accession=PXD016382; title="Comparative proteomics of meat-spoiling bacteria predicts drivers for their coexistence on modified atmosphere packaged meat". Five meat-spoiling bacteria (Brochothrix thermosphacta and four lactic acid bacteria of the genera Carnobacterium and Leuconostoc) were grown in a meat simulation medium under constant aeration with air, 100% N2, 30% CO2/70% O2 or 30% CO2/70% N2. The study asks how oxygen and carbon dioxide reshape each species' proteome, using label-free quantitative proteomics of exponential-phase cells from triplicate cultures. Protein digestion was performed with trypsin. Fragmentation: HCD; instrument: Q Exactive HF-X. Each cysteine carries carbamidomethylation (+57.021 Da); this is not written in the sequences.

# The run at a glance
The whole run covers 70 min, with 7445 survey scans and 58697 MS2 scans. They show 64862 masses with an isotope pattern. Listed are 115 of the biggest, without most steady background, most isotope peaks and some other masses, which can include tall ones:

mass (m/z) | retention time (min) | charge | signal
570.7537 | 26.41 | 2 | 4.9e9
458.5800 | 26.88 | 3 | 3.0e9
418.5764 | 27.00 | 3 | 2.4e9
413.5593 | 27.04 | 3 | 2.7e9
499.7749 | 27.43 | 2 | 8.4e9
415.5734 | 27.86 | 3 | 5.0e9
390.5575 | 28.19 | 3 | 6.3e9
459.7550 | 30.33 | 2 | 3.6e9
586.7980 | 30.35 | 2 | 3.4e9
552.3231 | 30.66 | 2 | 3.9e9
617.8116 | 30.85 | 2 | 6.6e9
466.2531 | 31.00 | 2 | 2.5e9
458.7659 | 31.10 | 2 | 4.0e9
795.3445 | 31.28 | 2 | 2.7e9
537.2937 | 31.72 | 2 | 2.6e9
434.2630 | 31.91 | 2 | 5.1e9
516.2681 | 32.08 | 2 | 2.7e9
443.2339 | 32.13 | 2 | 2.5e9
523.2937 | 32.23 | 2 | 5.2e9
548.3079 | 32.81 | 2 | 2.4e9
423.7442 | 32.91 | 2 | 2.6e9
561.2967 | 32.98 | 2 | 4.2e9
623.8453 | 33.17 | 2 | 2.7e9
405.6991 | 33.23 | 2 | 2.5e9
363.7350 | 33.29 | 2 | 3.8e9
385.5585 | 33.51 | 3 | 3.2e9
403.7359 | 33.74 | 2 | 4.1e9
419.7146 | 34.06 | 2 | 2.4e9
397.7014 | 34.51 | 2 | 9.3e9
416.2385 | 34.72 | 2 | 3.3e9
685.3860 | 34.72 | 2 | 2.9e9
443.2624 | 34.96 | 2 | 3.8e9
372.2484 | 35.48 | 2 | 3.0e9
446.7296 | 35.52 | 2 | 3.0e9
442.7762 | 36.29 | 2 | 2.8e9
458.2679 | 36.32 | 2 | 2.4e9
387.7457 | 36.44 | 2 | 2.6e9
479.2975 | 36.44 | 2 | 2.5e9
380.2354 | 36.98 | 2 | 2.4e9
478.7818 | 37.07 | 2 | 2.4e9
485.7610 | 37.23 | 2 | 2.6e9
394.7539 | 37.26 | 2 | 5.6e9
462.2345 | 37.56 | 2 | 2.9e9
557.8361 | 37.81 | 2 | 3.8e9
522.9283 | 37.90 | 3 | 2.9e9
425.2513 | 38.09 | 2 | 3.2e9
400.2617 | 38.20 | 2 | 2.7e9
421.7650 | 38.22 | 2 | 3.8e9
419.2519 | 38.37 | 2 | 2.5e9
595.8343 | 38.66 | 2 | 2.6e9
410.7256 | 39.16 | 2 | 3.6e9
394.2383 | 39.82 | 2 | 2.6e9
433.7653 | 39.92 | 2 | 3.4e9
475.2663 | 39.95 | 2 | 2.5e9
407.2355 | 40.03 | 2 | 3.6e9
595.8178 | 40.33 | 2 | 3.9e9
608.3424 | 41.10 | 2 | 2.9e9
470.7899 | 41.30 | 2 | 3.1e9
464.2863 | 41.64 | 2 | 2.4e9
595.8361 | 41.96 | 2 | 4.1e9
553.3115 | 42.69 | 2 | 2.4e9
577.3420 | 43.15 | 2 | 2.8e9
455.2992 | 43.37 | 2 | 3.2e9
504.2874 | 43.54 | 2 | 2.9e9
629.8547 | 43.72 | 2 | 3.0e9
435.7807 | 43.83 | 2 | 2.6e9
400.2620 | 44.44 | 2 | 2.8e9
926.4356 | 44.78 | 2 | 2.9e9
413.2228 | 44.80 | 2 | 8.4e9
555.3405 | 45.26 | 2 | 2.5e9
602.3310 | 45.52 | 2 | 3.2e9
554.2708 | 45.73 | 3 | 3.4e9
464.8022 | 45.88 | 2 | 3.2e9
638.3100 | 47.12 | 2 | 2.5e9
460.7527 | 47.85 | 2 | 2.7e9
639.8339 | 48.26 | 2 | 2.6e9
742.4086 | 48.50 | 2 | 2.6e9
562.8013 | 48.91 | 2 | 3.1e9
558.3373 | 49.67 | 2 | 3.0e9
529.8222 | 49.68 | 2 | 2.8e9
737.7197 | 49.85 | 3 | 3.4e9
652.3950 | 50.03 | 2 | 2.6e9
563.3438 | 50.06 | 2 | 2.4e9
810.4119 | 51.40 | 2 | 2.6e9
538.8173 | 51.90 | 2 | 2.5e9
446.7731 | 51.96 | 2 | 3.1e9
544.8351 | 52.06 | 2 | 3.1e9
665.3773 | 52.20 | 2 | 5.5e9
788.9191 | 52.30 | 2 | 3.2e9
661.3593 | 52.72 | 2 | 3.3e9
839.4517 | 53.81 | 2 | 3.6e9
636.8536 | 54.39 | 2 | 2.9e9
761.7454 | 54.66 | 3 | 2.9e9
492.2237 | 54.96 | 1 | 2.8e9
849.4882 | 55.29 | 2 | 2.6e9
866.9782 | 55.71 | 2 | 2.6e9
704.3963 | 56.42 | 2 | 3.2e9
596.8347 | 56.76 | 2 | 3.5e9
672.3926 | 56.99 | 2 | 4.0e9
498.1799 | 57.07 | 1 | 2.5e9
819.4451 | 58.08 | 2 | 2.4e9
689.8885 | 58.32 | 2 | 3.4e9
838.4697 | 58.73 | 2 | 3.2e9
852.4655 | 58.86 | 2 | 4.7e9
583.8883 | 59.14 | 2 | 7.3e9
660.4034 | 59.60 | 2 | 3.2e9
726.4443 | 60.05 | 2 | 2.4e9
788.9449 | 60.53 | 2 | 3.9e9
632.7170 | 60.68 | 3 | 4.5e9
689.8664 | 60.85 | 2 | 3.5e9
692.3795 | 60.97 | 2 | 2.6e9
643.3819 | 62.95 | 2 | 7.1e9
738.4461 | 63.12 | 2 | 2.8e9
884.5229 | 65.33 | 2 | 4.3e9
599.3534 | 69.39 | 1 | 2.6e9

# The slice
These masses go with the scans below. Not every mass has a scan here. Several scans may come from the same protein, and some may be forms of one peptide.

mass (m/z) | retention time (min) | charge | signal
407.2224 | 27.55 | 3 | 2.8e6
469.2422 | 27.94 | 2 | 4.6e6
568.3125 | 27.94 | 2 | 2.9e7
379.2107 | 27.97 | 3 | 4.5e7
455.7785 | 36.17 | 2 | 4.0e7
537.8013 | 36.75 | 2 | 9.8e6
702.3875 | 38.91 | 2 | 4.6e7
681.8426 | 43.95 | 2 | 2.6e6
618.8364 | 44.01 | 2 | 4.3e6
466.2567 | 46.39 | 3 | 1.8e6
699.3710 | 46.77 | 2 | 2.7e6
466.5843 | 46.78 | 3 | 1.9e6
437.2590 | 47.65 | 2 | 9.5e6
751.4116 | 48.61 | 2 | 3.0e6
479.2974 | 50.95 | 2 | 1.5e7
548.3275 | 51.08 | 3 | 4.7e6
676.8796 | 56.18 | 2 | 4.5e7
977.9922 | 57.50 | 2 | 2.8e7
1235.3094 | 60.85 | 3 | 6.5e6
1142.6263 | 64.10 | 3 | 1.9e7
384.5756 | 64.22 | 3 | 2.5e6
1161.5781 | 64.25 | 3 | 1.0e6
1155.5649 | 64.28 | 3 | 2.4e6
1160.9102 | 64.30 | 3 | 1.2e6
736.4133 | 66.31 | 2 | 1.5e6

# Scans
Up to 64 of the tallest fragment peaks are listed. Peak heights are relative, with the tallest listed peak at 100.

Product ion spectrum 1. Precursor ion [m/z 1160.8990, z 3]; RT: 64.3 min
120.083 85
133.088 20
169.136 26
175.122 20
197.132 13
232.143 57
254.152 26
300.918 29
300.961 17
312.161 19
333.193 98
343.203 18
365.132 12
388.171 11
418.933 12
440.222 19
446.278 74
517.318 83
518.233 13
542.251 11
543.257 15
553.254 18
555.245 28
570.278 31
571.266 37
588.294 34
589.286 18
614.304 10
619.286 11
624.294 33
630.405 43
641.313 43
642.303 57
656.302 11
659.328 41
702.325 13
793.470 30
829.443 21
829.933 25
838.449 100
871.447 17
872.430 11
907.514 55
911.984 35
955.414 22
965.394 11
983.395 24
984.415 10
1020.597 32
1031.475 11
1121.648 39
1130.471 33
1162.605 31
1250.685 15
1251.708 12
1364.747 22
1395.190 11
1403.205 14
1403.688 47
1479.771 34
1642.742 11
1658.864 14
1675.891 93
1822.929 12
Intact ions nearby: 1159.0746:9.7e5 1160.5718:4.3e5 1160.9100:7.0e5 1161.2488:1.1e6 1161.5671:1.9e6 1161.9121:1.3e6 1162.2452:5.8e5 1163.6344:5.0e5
Peptide: ATVANMAP[Oxidation]EYGATCGFFPVDNETLNYLALTGR selected as M+1
How sure: very strong
Fragment matches: imm. F (120.083); int PV-CO (169.136); y1 (175.122); int PV (197.132); y2 (232.143); b3-H2O (254.152); int PVD (312.161); y3 (333.193); b4 (343.203); int CGF (365.132); int ANMA (388.171); b5-NH3 (440.222); y4 (446.278); y5 (517.318); b6-H2O (570.278); b6-NH3 (571.266); b6 (588.294); y6 (630.405); b7-H2O (641.313); b7-NH3 (642.303); int PVDNET (656.302); b7 (659.328); y7 (793.470); y15-H2O^2 (829.443); y15-NH3^2 (829.933); y15^2 (838.449); y8 (907.514); y16^2 (911.984); y9 (1020.597); y10 (1121.648); y11 (1250.685); y12 (1364.747); y13 (1479.771); y15-NH3 (1658.864); y15 (1675.891)

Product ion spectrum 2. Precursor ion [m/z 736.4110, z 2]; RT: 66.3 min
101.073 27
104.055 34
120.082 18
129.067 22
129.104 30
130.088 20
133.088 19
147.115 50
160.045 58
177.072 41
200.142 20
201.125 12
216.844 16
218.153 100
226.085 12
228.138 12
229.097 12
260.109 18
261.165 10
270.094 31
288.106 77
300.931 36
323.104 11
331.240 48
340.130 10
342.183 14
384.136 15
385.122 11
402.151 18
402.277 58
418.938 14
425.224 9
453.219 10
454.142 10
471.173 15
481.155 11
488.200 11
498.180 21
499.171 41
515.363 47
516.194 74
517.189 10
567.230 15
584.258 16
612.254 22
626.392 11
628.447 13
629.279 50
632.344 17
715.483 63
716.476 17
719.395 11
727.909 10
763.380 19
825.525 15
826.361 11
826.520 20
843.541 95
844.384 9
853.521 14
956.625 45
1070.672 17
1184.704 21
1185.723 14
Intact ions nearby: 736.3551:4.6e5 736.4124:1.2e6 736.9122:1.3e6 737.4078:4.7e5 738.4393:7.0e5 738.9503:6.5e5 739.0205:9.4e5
Peptide: [Formyl]-MQNNIQSILALAK
How sure: moderate
Fragment matches: imm. Q (101.073); imm. M (104.055); y1-H2O (129.104); y1-NH3 (130.088); y1 (147.115); b1 (160.045); y2-H2O (200.142); y2-NH3 (201.125); y2 (218.153); int NI (228.138); int NN (229.097); a2 (260.109); b2-H2O (270.094); b2 (288.106); y3 (331.240); int NNI (342.183); b3-H2O (384.136); b3-NH3 (385.122); b3 (402.151); y4 (402.277); a4 (488.200); b4-H2O (498.180); b4-NH3 (499.171); y5 (515.363); b4 (516.194); b5-NH3 (612.254); y6 (628.447); b5 (629.279); y7 (715.483); y8-H2O (825.525); b7-H2O (826.361); y8-NH3 (826.520); y8 (843.541); y9 (956.625); y10 (1070.672)

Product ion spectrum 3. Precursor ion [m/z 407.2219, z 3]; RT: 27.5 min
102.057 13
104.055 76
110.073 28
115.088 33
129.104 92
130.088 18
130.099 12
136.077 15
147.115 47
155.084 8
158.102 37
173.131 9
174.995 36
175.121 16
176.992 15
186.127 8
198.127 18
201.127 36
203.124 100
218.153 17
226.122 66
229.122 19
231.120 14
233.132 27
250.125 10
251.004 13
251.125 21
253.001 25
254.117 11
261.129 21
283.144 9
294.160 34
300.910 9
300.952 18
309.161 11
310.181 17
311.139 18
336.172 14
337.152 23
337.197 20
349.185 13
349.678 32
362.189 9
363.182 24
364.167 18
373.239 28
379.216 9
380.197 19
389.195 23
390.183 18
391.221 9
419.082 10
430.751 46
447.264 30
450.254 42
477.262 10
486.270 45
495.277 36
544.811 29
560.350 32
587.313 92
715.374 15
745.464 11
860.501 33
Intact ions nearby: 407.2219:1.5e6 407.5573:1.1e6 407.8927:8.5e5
Peptide: MVEN[Deamidated]GKLTQAK
How sure: very strong
Fragment matches: imm. E (102.057); imm. M (104.055); y1-H2O (129.104); y1-NH3 (130.088); y1 (147.115); y2-NH3 (201.127); a2 (203.124); y2 (218.153); b2 (231.120); y7^2 (373.239); y8^2 (430.751); y4 (447.264); y9-H2O^2 (486.270); y9^2 (495.277); y10^2 (544.811); y5 (560.350); y7 (745.464); y8 (860.501)

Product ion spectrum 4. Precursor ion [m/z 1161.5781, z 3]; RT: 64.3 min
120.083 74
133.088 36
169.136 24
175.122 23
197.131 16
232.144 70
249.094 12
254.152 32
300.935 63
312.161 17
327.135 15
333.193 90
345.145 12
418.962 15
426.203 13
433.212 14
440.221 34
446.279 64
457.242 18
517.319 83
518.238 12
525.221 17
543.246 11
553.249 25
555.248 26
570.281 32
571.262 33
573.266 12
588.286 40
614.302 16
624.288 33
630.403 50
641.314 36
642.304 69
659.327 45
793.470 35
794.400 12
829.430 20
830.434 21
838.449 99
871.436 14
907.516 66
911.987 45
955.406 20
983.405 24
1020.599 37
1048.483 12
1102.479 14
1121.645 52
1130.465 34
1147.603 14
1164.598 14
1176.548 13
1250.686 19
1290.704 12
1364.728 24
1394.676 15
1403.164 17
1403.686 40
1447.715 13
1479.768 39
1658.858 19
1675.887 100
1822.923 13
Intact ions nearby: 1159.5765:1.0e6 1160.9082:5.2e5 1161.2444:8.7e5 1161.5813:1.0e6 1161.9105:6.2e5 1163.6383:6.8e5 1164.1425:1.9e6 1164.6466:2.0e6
Peptide: ATVANMAP[Oxidation]EYGATCGFFPVDNETLNYLALTGR selected as M+3
How sure: strong
Fragment matches: imm. F (120.083); int PV-CO (169.136); y1 (175.122); int PV (197.131); y2 (232.144); b3-H2O (254.152); int PVD (312.161); int NET-H2O (327.135); y3 (333.193); int NET (345.145); int PVDN (426.203); b5-NH3 (440.221); y4 (446.279); b5 (457.242); y5 (517.319); int PVDNE (555.248); b6-H2O (570.281); b6-NH3 (571.262); b6 (588.286); y6 (630.403); b7-H2O (641.314); b7-NH3 (642.304); b7 (659.327); y7 (793.470); y15^2 (838.449); y8 (907.516); y16^2 (911.987); y9 (1020.599); y10 (1121.645); y11 (1250.686); y12 (1364.728); y13 (1479.768); y15-NH3 (1658.858); y15 (1675.887)

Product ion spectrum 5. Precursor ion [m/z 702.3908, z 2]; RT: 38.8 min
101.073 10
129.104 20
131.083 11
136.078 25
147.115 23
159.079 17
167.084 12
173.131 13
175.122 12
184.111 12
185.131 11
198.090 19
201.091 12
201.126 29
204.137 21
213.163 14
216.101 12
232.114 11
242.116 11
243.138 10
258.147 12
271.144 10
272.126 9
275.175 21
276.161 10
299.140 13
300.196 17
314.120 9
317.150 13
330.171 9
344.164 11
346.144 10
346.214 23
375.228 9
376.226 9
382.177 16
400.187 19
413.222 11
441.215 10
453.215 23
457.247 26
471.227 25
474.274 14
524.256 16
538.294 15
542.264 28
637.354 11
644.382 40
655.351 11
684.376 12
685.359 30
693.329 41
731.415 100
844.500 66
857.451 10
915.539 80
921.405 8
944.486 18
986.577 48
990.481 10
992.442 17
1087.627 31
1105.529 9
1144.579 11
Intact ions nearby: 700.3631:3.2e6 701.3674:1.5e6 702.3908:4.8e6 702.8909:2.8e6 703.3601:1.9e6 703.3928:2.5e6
Peptide: GTGTTAAISGLQAAGK
How sure: very strong
Fragment matches: imm. Q (101.073); y1-H2O (129.104); a2 (131.083); y1 (147.115); b2 (159.079); int IS-CO (173.131); int AI (185.131); b3-H2O (198.090); int IS (201.126); y2 (204.137); b3 (216.101); y3-NH3 (258.147); int QAA (271.144); y3 (275.175); b4-H2O (299.140); b4 (317.150); y4 (346.214); b5-H2O (400.187); y5-NH3 (457.247); b6-H2O (471.227); y5 (474.274); b7-H2O (542.264); y7 (644.382); b8-H2O (655.351); y8 (731.415); y9 (844.500); y10 (915.539); y11 (986.577); y12 (1087.627)

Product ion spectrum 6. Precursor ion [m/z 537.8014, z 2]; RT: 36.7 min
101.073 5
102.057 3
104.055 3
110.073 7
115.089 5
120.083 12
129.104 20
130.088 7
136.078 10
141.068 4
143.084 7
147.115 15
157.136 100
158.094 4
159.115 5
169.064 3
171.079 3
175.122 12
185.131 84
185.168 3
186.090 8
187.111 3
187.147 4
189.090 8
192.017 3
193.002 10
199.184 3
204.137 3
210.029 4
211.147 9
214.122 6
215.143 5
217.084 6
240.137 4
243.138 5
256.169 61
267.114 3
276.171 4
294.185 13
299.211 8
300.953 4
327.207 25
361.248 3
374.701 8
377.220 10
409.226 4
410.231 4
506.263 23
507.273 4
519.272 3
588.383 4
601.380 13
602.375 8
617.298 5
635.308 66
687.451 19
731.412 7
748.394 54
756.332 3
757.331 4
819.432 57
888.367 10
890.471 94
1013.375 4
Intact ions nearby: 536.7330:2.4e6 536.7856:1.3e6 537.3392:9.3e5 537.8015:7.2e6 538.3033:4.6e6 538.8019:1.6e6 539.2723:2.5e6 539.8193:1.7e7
Peptide: ALAAIEETTR
How sure: very strong
Fragment matches: imm. E (102.057); int AA-CO (115.089); int AA (143.084); a2 (157.136); y1-NH3 (158.094); y1 (175.122); b2 (185.131); int IE-CO (215.143); int IE (243.138); b3 (256.169); y2 (276.171); a4 (299.211); b4 (327.207); y6^2 (374.701); y3 (377.220); y4 (506.263); y5-H2O (617.298); y5 (635.308); y6 (748.394); y7 (819.432); y8 (890.471)

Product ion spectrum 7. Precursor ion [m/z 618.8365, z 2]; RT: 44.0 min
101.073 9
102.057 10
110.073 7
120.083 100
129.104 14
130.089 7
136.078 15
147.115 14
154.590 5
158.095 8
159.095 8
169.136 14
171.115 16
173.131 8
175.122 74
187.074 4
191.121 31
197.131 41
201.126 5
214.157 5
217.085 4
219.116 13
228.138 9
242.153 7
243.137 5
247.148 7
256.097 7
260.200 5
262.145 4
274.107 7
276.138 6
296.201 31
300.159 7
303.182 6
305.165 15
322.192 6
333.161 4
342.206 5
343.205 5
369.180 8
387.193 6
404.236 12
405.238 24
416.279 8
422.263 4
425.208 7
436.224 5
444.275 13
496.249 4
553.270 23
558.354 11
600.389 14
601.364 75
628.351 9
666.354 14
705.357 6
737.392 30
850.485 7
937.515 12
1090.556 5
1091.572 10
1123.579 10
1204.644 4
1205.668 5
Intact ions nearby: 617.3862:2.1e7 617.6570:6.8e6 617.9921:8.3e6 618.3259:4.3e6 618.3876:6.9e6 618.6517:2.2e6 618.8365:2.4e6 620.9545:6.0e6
Peptide: LGESIAIGAYDK
How sure: very strong
Fragment matches: imm. E (102.057); y1-H2O (129.104); y1-NH3 (130.089); imm. Y (136.078); y1 (147.115); b2 (171.115); int AIG (242.153); int GES-H2O (256.097); y2 (262.145); int GES (274.107); b3 (300.159); b4-H2O (369.180); b4 (387.193); y3 (425.208); y4 (496.249); y5 (553.270); y6 (666.354); y7 (737.392); y8 (850.485); y9 (937.515); b11 (1090.556); y11 (1123.579)

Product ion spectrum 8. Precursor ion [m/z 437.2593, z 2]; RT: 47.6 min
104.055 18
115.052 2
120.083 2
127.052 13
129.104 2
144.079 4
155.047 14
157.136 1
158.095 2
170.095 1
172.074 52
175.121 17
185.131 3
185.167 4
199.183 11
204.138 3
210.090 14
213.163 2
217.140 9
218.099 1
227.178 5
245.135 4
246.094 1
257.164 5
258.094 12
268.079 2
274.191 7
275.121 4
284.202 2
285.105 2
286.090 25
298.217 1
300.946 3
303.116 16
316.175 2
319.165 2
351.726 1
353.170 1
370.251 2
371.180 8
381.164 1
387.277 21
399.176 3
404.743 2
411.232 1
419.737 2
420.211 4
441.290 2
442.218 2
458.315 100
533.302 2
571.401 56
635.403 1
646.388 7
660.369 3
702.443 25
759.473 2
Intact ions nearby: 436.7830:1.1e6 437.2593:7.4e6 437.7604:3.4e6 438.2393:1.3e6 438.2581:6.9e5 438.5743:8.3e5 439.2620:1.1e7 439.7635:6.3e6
Peptide: GNMLALVR
How sure: very strong
Fragment matches: imm. M (104.055); a2 (144.079); b2-NH3 (155.047); int LA-CO (157.136); y1-NH3 (158.095); b2 (172.074); y1 (175.121); int LA (185.131); int LV-CO (185.167); int LV (213.163); int ML-CO (217.140); int NM-CO (218.099); int ML (245.135); int NM (246.094); y2-NH3 (257.164); y2 (274.191); a3 (275.121); int ALV (284.202); b3-H2O (285.105); b3-NH3 (286.090); int LAL (298.217); b3 (303.116); int MLA (316.175); y6^2 (351.726); y3-NH3 (370.251); y3 (387.277); b4-NH3 (399.176); y4-NH3 (441.290); y4 (458.315); y5 (571.401); y6 (702.443)

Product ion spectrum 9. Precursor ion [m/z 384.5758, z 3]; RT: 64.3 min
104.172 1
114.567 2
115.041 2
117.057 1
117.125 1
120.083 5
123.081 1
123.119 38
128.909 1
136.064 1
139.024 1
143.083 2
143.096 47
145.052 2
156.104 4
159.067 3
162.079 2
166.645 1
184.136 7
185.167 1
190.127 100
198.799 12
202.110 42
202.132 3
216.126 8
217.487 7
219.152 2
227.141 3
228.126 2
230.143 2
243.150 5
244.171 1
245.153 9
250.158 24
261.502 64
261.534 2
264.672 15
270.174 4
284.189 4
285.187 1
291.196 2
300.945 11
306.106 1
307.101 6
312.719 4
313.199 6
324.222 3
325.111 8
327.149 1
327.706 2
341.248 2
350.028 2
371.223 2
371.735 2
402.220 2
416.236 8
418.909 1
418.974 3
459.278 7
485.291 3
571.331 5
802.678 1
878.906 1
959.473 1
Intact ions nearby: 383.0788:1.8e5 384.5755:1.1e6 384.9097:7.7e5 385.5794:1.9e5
Peptide: none found

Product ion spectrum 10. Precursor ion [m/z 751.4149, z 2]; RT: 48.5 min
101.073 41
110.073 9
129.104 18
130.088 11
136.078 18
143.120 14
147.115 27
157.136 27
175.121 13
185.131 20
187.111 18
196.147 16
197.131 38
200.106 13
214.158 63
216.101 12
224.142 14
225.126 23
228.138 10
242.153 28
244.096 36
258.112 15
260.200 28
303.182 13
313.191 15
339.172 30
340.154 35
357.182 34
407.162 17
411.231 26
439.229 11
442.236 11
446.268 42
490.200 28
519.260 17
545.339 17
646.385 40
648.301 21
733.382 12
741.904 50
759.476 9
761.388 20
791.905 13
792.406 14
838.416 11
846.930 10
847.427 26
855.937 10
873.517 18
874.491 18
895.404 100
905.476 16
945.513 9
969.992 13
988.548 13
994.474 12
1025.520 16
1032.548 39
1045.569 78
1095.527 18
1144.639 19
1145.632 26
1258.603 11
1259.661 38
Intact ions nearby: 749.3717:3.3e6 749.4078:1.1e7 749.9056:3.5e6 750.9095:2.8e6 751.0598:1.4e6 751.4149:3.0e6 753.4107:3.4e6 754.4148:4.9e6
Peptide: QLDVGDNITVGEIK selected as M+1
How sure: very strong
Fragment matches: a1 (101.073); y1-H2O (129.104); y1-NH3 (130.088); y1 (147.115); a2 (214.158); b2-H2O (224.142); b2-NH3 (225.126); int NI (228.138); b2 (242.153); y2 (260.200); b3-H2O (339.172); b3-NH3 (340.154); b3 (357.182); b4-NH3 (439.229); y4 (446.268); y5 (545.339); y6 (646.385); precursor-H2O^2 (741.904); y7 (759.476); b8-NH3 (838.416); y8 (873.517); y9 (988.548); y10 (1045.569); y11 (1144.639); y12 (1259.661)

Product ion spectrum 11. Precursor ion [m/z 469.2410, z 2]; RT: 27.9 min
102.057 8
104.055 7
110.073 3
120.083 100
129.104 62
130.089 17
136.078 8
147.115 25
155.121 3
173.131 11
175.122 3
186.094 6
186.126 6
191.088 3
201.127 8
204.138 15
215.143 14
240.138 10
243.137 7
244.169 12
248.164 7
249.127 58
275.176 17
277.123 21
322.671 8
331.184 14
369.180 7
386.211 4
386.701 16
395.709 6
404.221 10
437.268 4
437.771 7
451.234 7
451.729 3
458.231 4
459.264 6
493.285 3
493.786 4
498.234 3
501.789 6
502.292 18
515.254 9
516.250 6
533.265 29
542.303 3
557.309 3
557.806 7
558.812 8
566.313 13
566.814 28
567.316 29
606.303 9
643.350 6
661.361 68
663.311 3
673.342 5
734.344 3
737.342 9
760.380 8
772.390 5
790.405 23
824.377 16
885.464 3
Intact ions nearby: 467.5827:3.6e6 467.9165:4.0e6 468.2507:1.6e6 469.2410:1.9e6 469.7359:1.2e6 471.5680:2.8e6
Peptide: FEKEEAGK
How sure: very strong
Fragment matches: imm. E (102.057); imm. F (120.083); y1-H2O (129.104); y1-NH3 (130.089); y1 (147.115); y2-H2O (186.126); y2 (204.138); a2 (249.127); y3 (275.176); b2 (277.123); y6-NH3^2 (322.671); y6^2 (331.184); y4-H2O (386.211); y7-H2O^2 (386.701); y7^2 (395.709); y4 (404.221); int KEEA (458.231); y5-H2O (515.254); b4-H2O (516.250); y5 (533.265); y6-H2O (643.350); y6 (661.361); b5 (663.311); b6 (734.344); y7-H2O (772.390); y7 (790.405)

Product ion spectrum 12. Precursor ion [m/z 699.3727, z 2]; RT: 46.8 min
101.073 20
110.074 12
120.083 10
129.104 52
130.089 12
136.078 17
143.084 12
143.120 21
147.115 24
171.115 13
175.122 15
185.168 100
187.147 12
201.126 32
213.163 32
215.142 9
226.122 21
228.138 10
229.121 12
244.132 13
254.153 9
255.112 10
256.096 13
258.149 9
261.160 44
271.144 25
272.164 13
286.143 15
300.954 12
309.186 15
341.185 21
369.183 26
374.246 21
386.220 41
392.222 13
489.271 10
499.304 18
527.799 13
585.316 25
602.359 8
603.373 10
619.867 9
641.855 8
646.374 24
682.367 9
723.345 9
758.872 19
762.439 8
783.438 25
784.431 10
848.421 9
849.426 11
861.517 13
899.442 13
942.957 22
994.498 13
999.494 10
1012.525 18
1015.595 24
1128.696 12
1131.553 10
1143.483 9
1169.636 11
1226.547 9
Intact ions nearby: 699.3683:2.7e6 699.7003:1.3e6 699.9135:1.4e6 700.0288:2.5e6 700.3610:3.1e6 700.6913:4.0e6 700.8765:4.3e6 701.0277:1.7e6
Peptide: DLN[Deamidated]GTIHFIPNR
How sure: very strong
Fragment matches: imm. H (110.074); imm. F (120.083); y1 (175.122); a2 (201.126); b2 (229.121); int GTI-H2O (254.153); int GTI (272.164); int LN[Deamidated]G (286.143); y3 (386.220); y6^2 (392.222); y4 (499.304); y9^2 (527.799); y10^2 (585.316); y11^2 (641.855); y5 (646.374); y6 (783.438); b8 (899.442); b9 (1012.525); y10 (1169.636)

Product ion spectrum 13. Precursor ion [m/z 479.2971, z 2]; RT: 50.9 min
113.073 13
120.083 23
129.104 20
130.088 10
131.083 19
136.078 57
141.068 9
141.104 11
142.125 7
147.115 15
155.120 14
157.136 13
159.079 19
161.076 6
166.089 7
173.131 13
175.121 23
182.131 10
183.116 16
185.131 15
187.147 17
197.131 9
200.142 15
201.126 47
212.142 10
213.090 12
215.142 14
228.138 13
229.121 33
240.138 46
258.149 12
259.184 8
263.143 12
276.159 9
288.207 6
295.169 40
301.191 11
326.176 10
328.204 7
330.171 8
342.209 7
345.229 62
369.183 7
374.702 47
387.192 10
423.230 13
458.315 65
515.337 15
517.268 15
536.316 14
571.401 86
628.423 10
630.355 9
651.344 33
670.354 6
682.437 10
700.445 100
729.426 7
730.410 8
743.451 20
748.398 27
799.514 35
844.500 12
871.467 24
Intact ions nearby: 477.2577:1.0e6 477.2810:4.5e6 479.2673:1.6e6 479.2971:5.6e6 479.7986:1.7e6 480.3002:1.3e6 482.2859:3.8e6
Peptide: GTVELLGLR
How sure: very strong
Fragment matches: a2 (131.083); b2-H2O (141.068); b2 (159.079); int TV-CO (173.131); y1 (175.121); int TV-H2O (183.116); int TV (201.126); int VE (229.121); b3-H2O (240.138); b3 (258.149); y2 (288.207); y3-NH3 (328.204); int TVE (330.171); y6-NH3^2 (342.209); y3 (345.229); b4-H2O (369.183); b4 (387.192); y4 (458.315); y5 (571.401); y6-H2O (682.437); y6 (700.445); y7 (799.514)

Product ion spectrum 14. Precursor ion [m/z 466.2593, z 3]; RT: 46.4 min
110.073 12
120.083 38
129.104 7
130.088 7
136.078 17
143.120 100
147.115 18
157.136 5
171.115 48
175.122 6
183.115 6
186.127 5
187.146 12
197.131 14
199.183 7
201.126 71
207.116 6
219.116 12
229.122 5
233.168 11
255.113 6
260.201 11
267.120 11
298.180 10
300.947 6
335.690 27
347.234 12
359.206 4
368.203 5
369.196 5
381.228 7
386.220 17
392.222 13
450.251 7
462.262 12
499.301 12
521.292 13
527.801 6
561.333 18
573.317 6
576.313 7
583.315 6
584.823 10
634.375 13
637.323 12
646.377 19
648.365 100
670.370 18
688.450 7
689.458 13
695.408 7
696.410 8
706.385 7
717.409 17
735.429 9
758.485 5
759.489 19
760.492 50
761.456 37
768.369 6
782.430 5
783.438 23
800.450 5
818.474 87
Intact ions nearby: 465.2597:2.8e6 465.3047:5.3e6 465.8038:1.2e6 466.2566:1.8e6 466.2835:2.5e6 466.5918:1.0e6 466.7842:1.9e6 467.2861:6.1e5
Against scan 12, this peptide measures about 0.97 Da lighter. Shared peaks include scan 12's b2, y1, y3, y4, y5, y6, y6^2 and y9^2. Shifted by that mass, divided by the ion's charge: scan 12's y10^2 to 584.823.
Peptide: DLNGTIHFIPNR
How sure: strong
Fragment matches: imm. H (110.073); imm. F (120.083); y1 (175.122); a2 (201.126); b2 (229.122); y3-NH3 (369.196); y3 (386.220); y6^2 (392.222); y4 (499.301); y9^2 (527.801); y10-NH3^2 (576.313); y10^2 (584.823); y5 (646.377); y6 (783.438)

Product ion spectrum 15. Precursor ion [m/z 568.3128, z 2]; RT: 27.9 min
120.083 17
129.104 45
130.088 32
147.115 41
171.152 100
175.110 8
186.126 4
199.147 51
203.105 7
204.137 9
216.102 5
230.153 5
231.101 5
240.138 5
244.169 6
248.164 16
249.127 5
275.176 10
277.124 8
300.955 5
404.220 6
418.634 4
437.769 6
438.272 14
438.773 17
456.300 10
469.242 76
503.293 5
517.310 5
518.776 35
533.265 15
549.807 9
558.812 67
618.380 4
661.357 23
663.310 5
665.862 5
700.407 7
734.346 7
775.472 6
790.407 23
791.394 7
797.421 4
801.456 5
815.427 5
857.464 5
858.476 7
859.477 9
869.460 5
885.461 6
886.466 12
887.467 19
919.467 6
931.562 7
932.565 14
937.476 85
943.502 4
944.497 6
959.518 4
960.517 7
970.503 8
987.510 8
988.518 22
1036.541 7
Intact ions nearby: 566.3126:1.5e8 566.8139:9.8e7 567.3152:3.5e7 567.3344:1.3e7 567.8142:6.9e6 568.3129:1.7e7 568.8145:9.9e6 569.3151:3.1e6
Compared with scan 11, the neutral mass is about 198.14 Da heavier. The two peak together, so the shorter may have broken off the longer in the ion source. Shared peaks include scan 11's y1, y2, y3, y4, y5, y6 and y7.
Peptide: VVFEKEEAGK
How sure: very strong
Fragment matches: imm. F (120.083); y1-H2O (129.104); y1-NH3 (130.088); y1 (147.115); a2 (171.152); y2-H2O (186.126); b2 (199.147); y2 (204.137); int FE-CO (249.127); y3 (275.176); int FE (277.124); y4 (404.220); y8^2 (469.242); y9^2 (518.776); y5 (533.265); y6 (661.357); y7 (790.407); y8-H2O (919.467); y8 (937.476); y9 (1036.541)

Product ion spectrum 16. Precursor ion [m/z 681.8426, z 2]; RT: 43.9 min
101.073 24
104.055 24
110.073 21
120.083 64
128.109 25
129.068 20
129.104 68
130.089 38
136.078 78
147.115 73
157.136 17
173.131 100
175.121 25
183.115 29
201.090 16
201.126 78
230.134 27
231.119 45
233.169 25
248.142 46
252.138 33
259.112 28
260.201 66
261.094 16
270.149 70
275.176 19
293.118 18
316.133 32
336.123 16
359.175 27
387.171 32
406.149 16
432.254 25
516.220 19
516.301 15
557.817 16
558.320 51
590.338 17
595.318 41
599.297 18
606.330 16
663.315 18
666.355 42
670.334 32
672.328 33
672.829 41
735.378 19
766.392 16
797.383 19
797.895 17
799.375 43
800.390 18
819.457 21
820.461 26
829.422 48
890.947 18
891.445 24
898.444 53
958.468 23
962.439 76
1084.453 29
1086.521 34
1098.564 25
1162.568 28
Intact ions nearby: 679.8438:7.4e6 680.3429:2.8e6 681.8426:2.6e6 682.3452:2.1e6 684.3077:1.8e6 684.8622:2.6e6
Peptide: VTSIYEAAM[Oxidation]AYK
How sure: very strong
Fragment matches: imm. M (104.055); y1-H2O (129.104); y1-NH3 (130.089); imm. Y (136.078); y1 (147.115); a2 (173.131); b2-H2O (183.115); b2 (201.126); b3-H2O (270.149); y5 (599.297); y6-CH4SO (606.330); y6 (670.334); precursor-H2O^2 (672.829); y7-CH4SO (735.378); y7 (799.375); y8-CH4SO (898.444); y8 (962.439); y10-CH4SO (1098.564); y10 (1162.568)
Likely also present: QFGAEYAYGDIK/2 at m/z 681.33, with y2 (260.201); y4 (432.254); y5 (595.318); y6 (666.355); y7 (829.422); y8 (958.468); y10 (1086.521)

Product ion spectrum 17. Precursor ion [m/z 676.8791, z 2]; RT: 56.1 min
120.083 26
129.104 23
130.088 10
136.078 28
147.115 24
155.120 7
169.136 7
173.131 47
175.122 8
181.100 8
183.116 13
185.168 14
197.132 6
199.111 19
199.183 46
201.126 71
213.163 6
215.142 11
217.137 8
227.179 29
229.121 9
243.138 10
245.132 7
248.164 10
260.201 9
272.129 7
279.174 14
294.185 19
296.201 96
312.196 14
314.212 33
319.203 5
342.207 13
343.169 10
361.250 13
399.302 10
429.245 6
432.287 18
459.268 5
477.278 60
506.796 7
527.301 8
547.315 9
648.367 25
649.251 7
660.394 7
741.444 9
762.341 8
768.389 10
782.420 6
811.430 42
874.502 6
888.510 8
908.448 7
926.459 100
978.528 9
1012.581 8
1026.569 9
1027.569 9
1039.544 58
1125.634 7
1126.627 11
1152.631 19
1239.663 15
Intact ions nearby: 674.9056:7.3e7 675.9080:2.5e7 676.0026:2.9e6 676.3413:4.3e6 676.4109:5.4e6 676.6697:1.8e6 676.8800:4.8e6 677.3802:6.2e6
Peptide: LSLLDYTDATIK
How sure: very strong
Fragment matches: y1-H2O (129.104); y1-NH3 (130.088); imm. Y (136.078); y1 (147.115); a2 (173.131); b2-H2O (183.116); int TI-H2O (197.132); int LL-CO (199.183); b2 (201.126); int TI (215.142); int LL (227.179); int LD (229.121); y2 (260.201); b3-H2O (296.201); b3 (314.212); int LLD (342.207); y3 (361.250); y4 (432.287); y5 (547.315); y6 (648.367); y7 (811.430); y8-H2O (908.448); y8 (926.459); y9 (1039.544); y10 (1152.631); y11 (1239.663)

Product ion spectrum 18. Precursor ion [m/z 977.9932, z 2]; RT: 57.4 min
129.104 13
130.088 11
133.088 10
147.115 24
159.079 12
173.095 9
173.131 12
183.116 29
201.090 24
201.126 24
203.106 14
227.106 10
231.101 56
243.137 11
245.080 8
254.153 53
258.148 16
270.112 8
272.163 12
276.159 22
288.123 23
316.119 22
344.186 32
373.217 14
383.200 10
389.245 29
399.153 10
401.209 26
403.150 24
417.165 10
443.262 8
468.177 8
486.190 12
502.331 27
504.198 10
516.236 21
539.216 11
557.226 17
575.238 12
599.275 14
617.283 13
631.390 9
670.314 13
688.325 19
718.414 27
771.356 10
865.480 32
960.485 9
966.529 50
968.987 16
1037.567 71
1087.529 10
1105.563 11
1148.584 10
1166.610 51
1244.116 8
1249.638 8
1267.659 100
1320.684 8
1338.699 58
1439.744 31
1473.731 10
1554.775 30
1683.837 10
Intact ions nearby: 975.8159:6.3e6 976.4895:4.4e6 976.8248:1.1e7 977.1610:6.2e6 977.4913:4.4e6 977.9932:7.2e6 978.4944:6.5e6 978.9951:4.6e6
Peptide: LSAEDTATEATFSELLEK
How sure: very strong
Fragment matches: y1-H2O (129.104); y1-NH3 (130.088); y1 (147.115); int SA (159.079); int TA (173.095); a2 (173.131); b2-H2O (183.116); int AE (201.090); b2 (201.126); int TE-CO (203.106); int TE (231.101); int EL (243.137); int ED (245.080); b3-H2O (254.153); y2-H2O (258.148); int SAE-H2O (270.112); b3 (272.163); y2 (276.159); int SAE (288.123); int AED (316.119); b4-H2O (383.200); y3 (389.245); b4 (401.209); int SAED (403.150); int AEDT (417.165); y4 (502.331); b5 (516.236); b6-H2O (599.275); b6 (617.283); b7-H2O (670.314); b7 (688.325); y6 (718.414); b8-H2O (771.356); y7 (865.480); y8 (966.529); precursor-H2O^2 (968.987); y9 (1037.567); y10 (1166.610); y11-H2O (1249.638); y11 (1267.659); y12-H2O (1320.684); y12 (1338.699); y13 (1439.744); y14 (1554.775)

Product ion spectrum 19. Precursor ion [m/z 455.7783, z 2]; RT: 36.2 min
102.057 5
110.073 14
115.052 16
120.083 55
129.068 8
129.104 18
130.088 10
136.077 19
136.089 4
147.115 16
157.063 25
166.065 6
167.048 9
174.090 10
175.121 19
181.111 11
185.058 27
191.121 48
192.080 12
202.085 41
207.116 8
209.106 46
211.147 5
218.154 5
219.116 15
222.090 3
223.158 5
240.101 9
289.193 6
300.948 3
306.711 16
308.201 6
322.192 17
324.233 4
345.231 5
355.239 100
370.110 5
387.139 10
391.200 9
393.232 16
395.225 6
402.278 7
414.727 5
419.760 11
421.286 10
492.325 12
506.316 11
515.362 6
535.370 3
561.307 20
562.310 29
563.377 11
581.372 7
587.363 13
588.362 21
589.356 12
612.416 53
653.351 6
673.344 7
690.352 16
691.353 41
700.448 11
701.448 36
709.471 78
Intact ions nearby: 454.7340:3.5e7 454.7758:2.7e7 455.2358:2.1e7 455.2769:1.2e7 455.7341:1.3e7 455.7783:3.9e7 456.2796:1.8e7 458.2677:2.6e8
Peptide: SNPPLLAAK
How sure: very strong
Fragment matches: y1-H2O (129.104); y1-NH3 (130.088); y1 (147.115); a2 (174.090); b2-NH3 (185.058); b2 (202.085); y2 (218.154); y3 (289.193); y6^2 (306.711); int PPL (308.201); int PLL (324.233); y7^2 (355.239); y4 (402.278); int PPLL (421.286); int PPLLA (492.325); y5 (515.362); y6 (612.416); y7 (709.471)

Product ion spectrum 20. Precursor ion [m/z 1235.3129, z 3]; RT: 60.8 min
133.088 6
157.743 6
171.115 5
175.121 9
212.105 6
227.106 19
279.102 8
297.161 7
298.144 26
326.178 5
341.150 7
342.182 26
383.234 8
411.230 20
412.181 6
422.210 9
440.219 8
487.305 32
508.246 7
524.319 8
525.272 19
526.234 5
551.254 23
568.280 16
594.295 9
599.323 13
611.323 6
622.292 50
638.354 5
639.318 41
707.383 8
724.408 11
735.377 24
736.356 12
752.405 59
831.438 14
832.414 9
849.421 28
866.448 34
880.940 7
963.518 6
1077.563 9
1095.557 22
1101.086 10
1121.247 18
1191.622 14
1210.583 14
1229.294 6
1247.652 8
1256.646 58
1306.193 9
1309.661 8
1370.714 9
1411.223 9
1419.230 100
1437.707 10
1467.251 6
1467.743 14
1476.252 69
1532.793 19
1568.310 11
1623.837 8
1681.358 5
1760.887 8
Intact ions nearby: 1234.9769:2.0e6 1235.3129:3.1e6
Peptide: LGGNPEAINPEVPVDLVIDHSVQVDTYGTADALQR selected as M+1
How sure: very strong
Fragment matches: b2 (171.115); y1 (175.121); int NP (212.105); int PE (227.106); int PEA (298.144); int PEV (326.178); int NPE (341.150); b4 (342.182); int PEAI (411.230); b5-NH3 (422.210); int NPEV (440.219); y4 (487.305); int PVDLV (524.319); int PEAIN (525.272); b6-NH3 (551.254); b6 (568.280); a7 (611.323); b7-NH3 (622.292); b7 (639.318); a8 (724.408); b8-NH3 (735.377); b8 (752.405); y8 (831.438); b9-NH3 (849.421); b9 (866.448); y16^2 (880.940); b10 (963.518); y10-H2O (1077.563); y10 (1095.557); y20^2 (1101.086); b12 (1191.622); y11 (1210.583); precursor-NH3^3 (1229.294); y23-H2O^2 (1247.652); y23^2 (1256.646); y24^2 (1306.193); y12 (1309.661); y25^2 (1370.714); y26^2 (1419.230); y13 (1437.707); y27-H2O^2 (1467.251); y27-NH3^2 (1467.743); y27^2 (1476.252); y28^2 (1532.793); y29^2 (1568.310); y30-H2O^2 (1623.837); y31^2 (1681.358); y16 (1760.887)

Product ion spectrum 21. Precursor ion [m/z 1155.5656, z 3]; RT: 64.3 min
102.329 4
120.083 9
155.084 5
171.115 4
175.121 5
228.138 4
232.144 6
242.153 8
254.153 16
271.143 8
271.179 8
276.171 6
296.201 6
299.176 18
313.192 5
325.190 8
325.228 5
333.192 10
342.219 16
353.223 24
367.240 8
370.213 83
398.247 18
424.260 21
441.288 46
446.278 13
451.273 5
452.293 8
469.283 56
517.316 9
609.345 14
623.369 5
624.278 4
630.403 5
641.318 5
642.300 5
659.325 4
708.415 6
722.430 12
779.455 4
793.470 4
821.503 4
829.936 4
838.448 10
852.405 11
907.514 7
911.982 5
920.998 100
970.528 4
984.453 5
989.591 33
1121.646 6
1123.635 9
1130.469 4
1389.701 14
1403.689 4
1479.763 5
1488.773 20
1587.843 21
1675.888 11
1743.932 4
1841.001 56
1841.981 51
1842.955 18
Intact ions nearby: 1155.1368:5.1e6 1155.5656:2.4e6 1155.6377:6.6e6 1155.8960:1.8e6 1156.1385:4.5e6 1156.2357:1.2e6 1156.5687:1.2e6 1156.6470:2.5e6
Peptide: ATVANMAPEYGATCGFFPVDNETLNYLALTGR selected as M+1
How sure: strong
Fragment matches: imm. F (120.083); b2-H2O (155.084); y1 (175.121); y2 (232.144); b3-H2O (254.153); b4-H2O (325.190); y3 (333.192); y4 (446.278); y5 (517.316); y6 (630.403); b7-H2O (641.318); b7-NH3 (642.300); b7 (659.325); y7 (793.470); y15-NH3^2 (829.936); y15^2 (838.448); y8 (907.514); y16^2 (911.982); y10 (1121.646); y13 (1479.763); y15 (1675.888)

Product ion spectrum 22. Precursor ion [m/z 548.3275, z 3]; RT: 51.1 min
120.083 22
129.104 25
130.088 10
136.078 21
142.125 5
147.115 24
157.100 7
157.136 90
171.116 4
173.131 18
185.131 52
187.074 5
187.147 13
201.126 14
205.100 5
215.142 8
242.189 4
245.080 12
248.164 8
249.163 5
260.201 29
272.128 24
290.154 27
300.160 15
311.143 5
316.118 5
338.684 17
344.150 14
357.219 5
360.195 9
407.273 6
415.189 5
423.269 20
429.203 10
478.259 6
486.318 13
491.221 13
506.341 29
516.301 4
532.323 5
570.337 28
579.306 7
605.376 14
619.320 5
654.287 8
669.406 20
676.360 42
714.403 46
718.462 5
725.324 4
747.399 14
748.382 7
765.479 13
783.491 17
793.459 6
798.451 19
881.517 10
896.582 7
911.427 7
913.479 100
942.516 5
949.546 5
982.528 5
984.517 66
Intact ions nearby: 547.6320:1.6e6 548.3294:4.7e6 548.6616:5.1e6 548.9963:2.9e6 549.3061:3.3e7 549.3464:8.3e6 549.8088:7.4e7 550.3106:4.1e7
Peptide: KLLMPLSIAPTTETK
How sure: very strong
Fragment matches: y1-H2O (129.104); y1-NH3 (130.088); y1 (147.115); b2 (242.189); y2 (248.164); y5^2 (290.154); y6^2 (338.684); y4 (478.259); b4 (486.318); y5 (579.306); y6 (676.360); y7 (747.399); b7-H2O (765.479); b7 (783.491); b8 (896.582)
Likely also present: LADEVFYLK/2 at m/z 549.31, with b2 (185.131); y2 (260.201); b3 (300.160); y3 (423.269); b4 (429.203); y4 (570.337); y5 (669.406); y6 (798.451); y7 (913.479); y8 (984.517)

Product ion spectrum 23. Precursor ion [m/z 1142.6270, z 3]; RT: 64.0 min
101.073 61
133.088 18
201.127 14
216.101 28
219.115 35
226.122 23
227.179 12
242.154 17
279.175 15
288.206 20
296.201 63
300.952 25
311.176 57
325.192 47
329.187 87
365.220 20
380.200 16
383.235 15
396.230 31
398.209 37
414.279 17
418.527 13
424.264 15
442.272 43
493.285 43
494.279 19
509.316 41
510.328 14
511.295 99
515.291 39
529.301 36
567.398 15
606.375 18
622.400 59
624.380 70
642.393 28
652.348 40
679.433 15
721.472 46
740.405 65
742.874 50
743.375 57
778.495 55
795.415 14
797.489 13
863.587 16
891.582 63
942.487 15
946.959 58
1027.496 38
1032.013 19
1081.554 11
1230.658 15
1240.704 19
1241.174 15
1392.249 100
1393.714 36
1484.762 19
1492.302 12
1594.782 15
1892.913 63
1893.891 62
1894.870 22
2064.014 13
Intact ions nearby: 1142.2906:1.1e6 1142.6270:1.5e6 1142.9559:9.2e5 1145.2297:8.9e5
Peptide: LSQLSIPQVALLVGIPNSPNELNPYDHPEAAK selected as M+1
How sure: strong
Fragment matches: imm. Q (101.073); b2 (201.127); b3-H2O (311.176); int PQV (325.192); b3 (329.187); int PQVA (396.230); a4 (414.279); b4-H2O (424.264); b4 (442.272); int PQVAL (509.316); b5-H2O (511.295); y5 (515.291); b5 (529.301); int PQVALL (622.400); b6-H2O (624.380); b6 (642.393); y6 (652.348); y17^2 (946.959); y9 (1027.496); y19^2 (1032.013); y20^2 (1081.554); y26^2 (1392.249); y28^2 (1492.302); y14 (1594.782); y17 (1892.913)

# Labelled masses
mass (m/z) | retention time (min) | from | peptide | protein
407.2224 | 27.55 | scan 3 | MVEN[Deamidated]GKLTQAK | Putative peptidoglycan glycosyltransferase (Penicillin-binding protein) (A0A2X0QIQ3)
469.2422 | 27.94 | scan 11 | FEKEEAGK | acnA
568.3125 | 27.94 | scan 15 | VVFEKEEAGK | acnA
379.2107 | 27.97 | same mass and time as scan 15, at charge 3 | VVFEKEEAGK | acnA
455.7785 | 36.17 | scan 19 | SNPPLLAAK | Putative peptidoglycan glycosyltransferase (Penicillin-binding protein) (A0A2X0QIQ3)
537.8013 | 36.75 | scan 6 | ALAAIEETTR | mscT
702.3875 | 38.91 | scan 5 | GTGTTAAISGLQAAGK | Putative peptidoglycan glycosyltransferase (Penicillin-binding protein) (A0A2X0QIQ3)
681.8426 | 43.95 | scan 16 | VTSIYEAAM[Oxidation]AYK | acnA
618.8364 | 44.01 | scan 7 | LGESIAIGAYDK | Putative peptidoglycan glycosyltransferase (Penicillin-binding protein) (A0A2X0QIQ3)
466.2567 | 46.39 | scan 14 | DLNGTIHFIPNR | mscT
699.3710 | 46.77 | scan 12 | DLN[Deamidated]GTIHFIPNR | mscT
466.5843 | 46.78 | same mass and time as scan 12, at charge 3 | DLN[Deamidated]GTIHFIPNR | mscT
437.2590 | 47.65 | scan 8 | GNMLALVR | mscT
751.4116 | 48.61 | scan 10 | QLDVGDNITVGEIK selected as M+1 | mscT
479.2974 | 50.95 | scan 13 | GTVELLGLR | mscT
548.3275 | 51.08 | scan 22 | KLLMPLSIAPTTETK | mscT
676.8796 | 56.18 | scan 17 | LSLLDYTDATIK | Putative peptidoglycan glycosyltransferase (Penicillin-binding protein) (A0A2X0QIQ3)
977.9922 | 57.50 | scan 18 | LSAEDTATEATFSELLEK | Uncharacterized protein (A0A1D2KK11)
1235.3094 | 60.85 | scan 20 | LGGNPEAINPEVPVDLVIDHSVQVDTYGTADALQR selected as M+1 | acnA
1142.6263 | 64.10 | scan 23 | LSQLSIPQVALLVGIPNSPNELNPYDHPEAAK selected as M+1 | Putative peptidoglycan glycosyltransferase (Penicillin-binding protein) (A0A2X0QIQ3)
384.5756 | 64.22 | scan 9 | not assigned | -
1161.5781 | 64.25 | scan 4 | ATVANMAP[Oxidation]EYGATCGFFPVDNETLNYLALTGR selected as M+3 | acnA
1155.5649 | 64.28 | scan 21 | ATVANMAPEYGATCGFFPVDNETLNYLALTGR selected as M+1 | acnA
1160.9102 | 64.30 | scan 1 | ATVANMAP[Oxidation]EYGATCGFFPVDNETLNYLALTGR selected as M+1 | acnA
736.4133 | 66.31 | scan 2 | [Formyl]-MQNNIQSILALAK (uncertain) | Uncharacterized protein (A0A1D2KK11), if the peptide is right

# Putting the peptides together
- Scans 1, 4, 11, 15, 16, 20 and 21: 5 peptides of Aconitate hydratase (acnA, A0A1D2K4S7). These scans cover residues 108-142, 189-198, 299-330 and 753-764 of its 899 residues.
- Scans 3, 5, 7, 17, 19 and 23: 6 peptides of Putative peptidoglycan glycosyltransferase (Penicillin-binding protein) (BTBSAS_210019, A0A2X0QIQ3). These scans cover residues 161-172, 222-253, 263-273, 492-503, 568-583 and 675-683 of its 797 residues.
- Scans 6, 8, 10, 12, 13, 14 and 22: 6 peptides of Mechanosensitive ion channel family protein (mscT, A0A291BZ52). These scans cover residues 142-164, 170-181, 192-199, 211-220 and 278-292 of its 292 residues.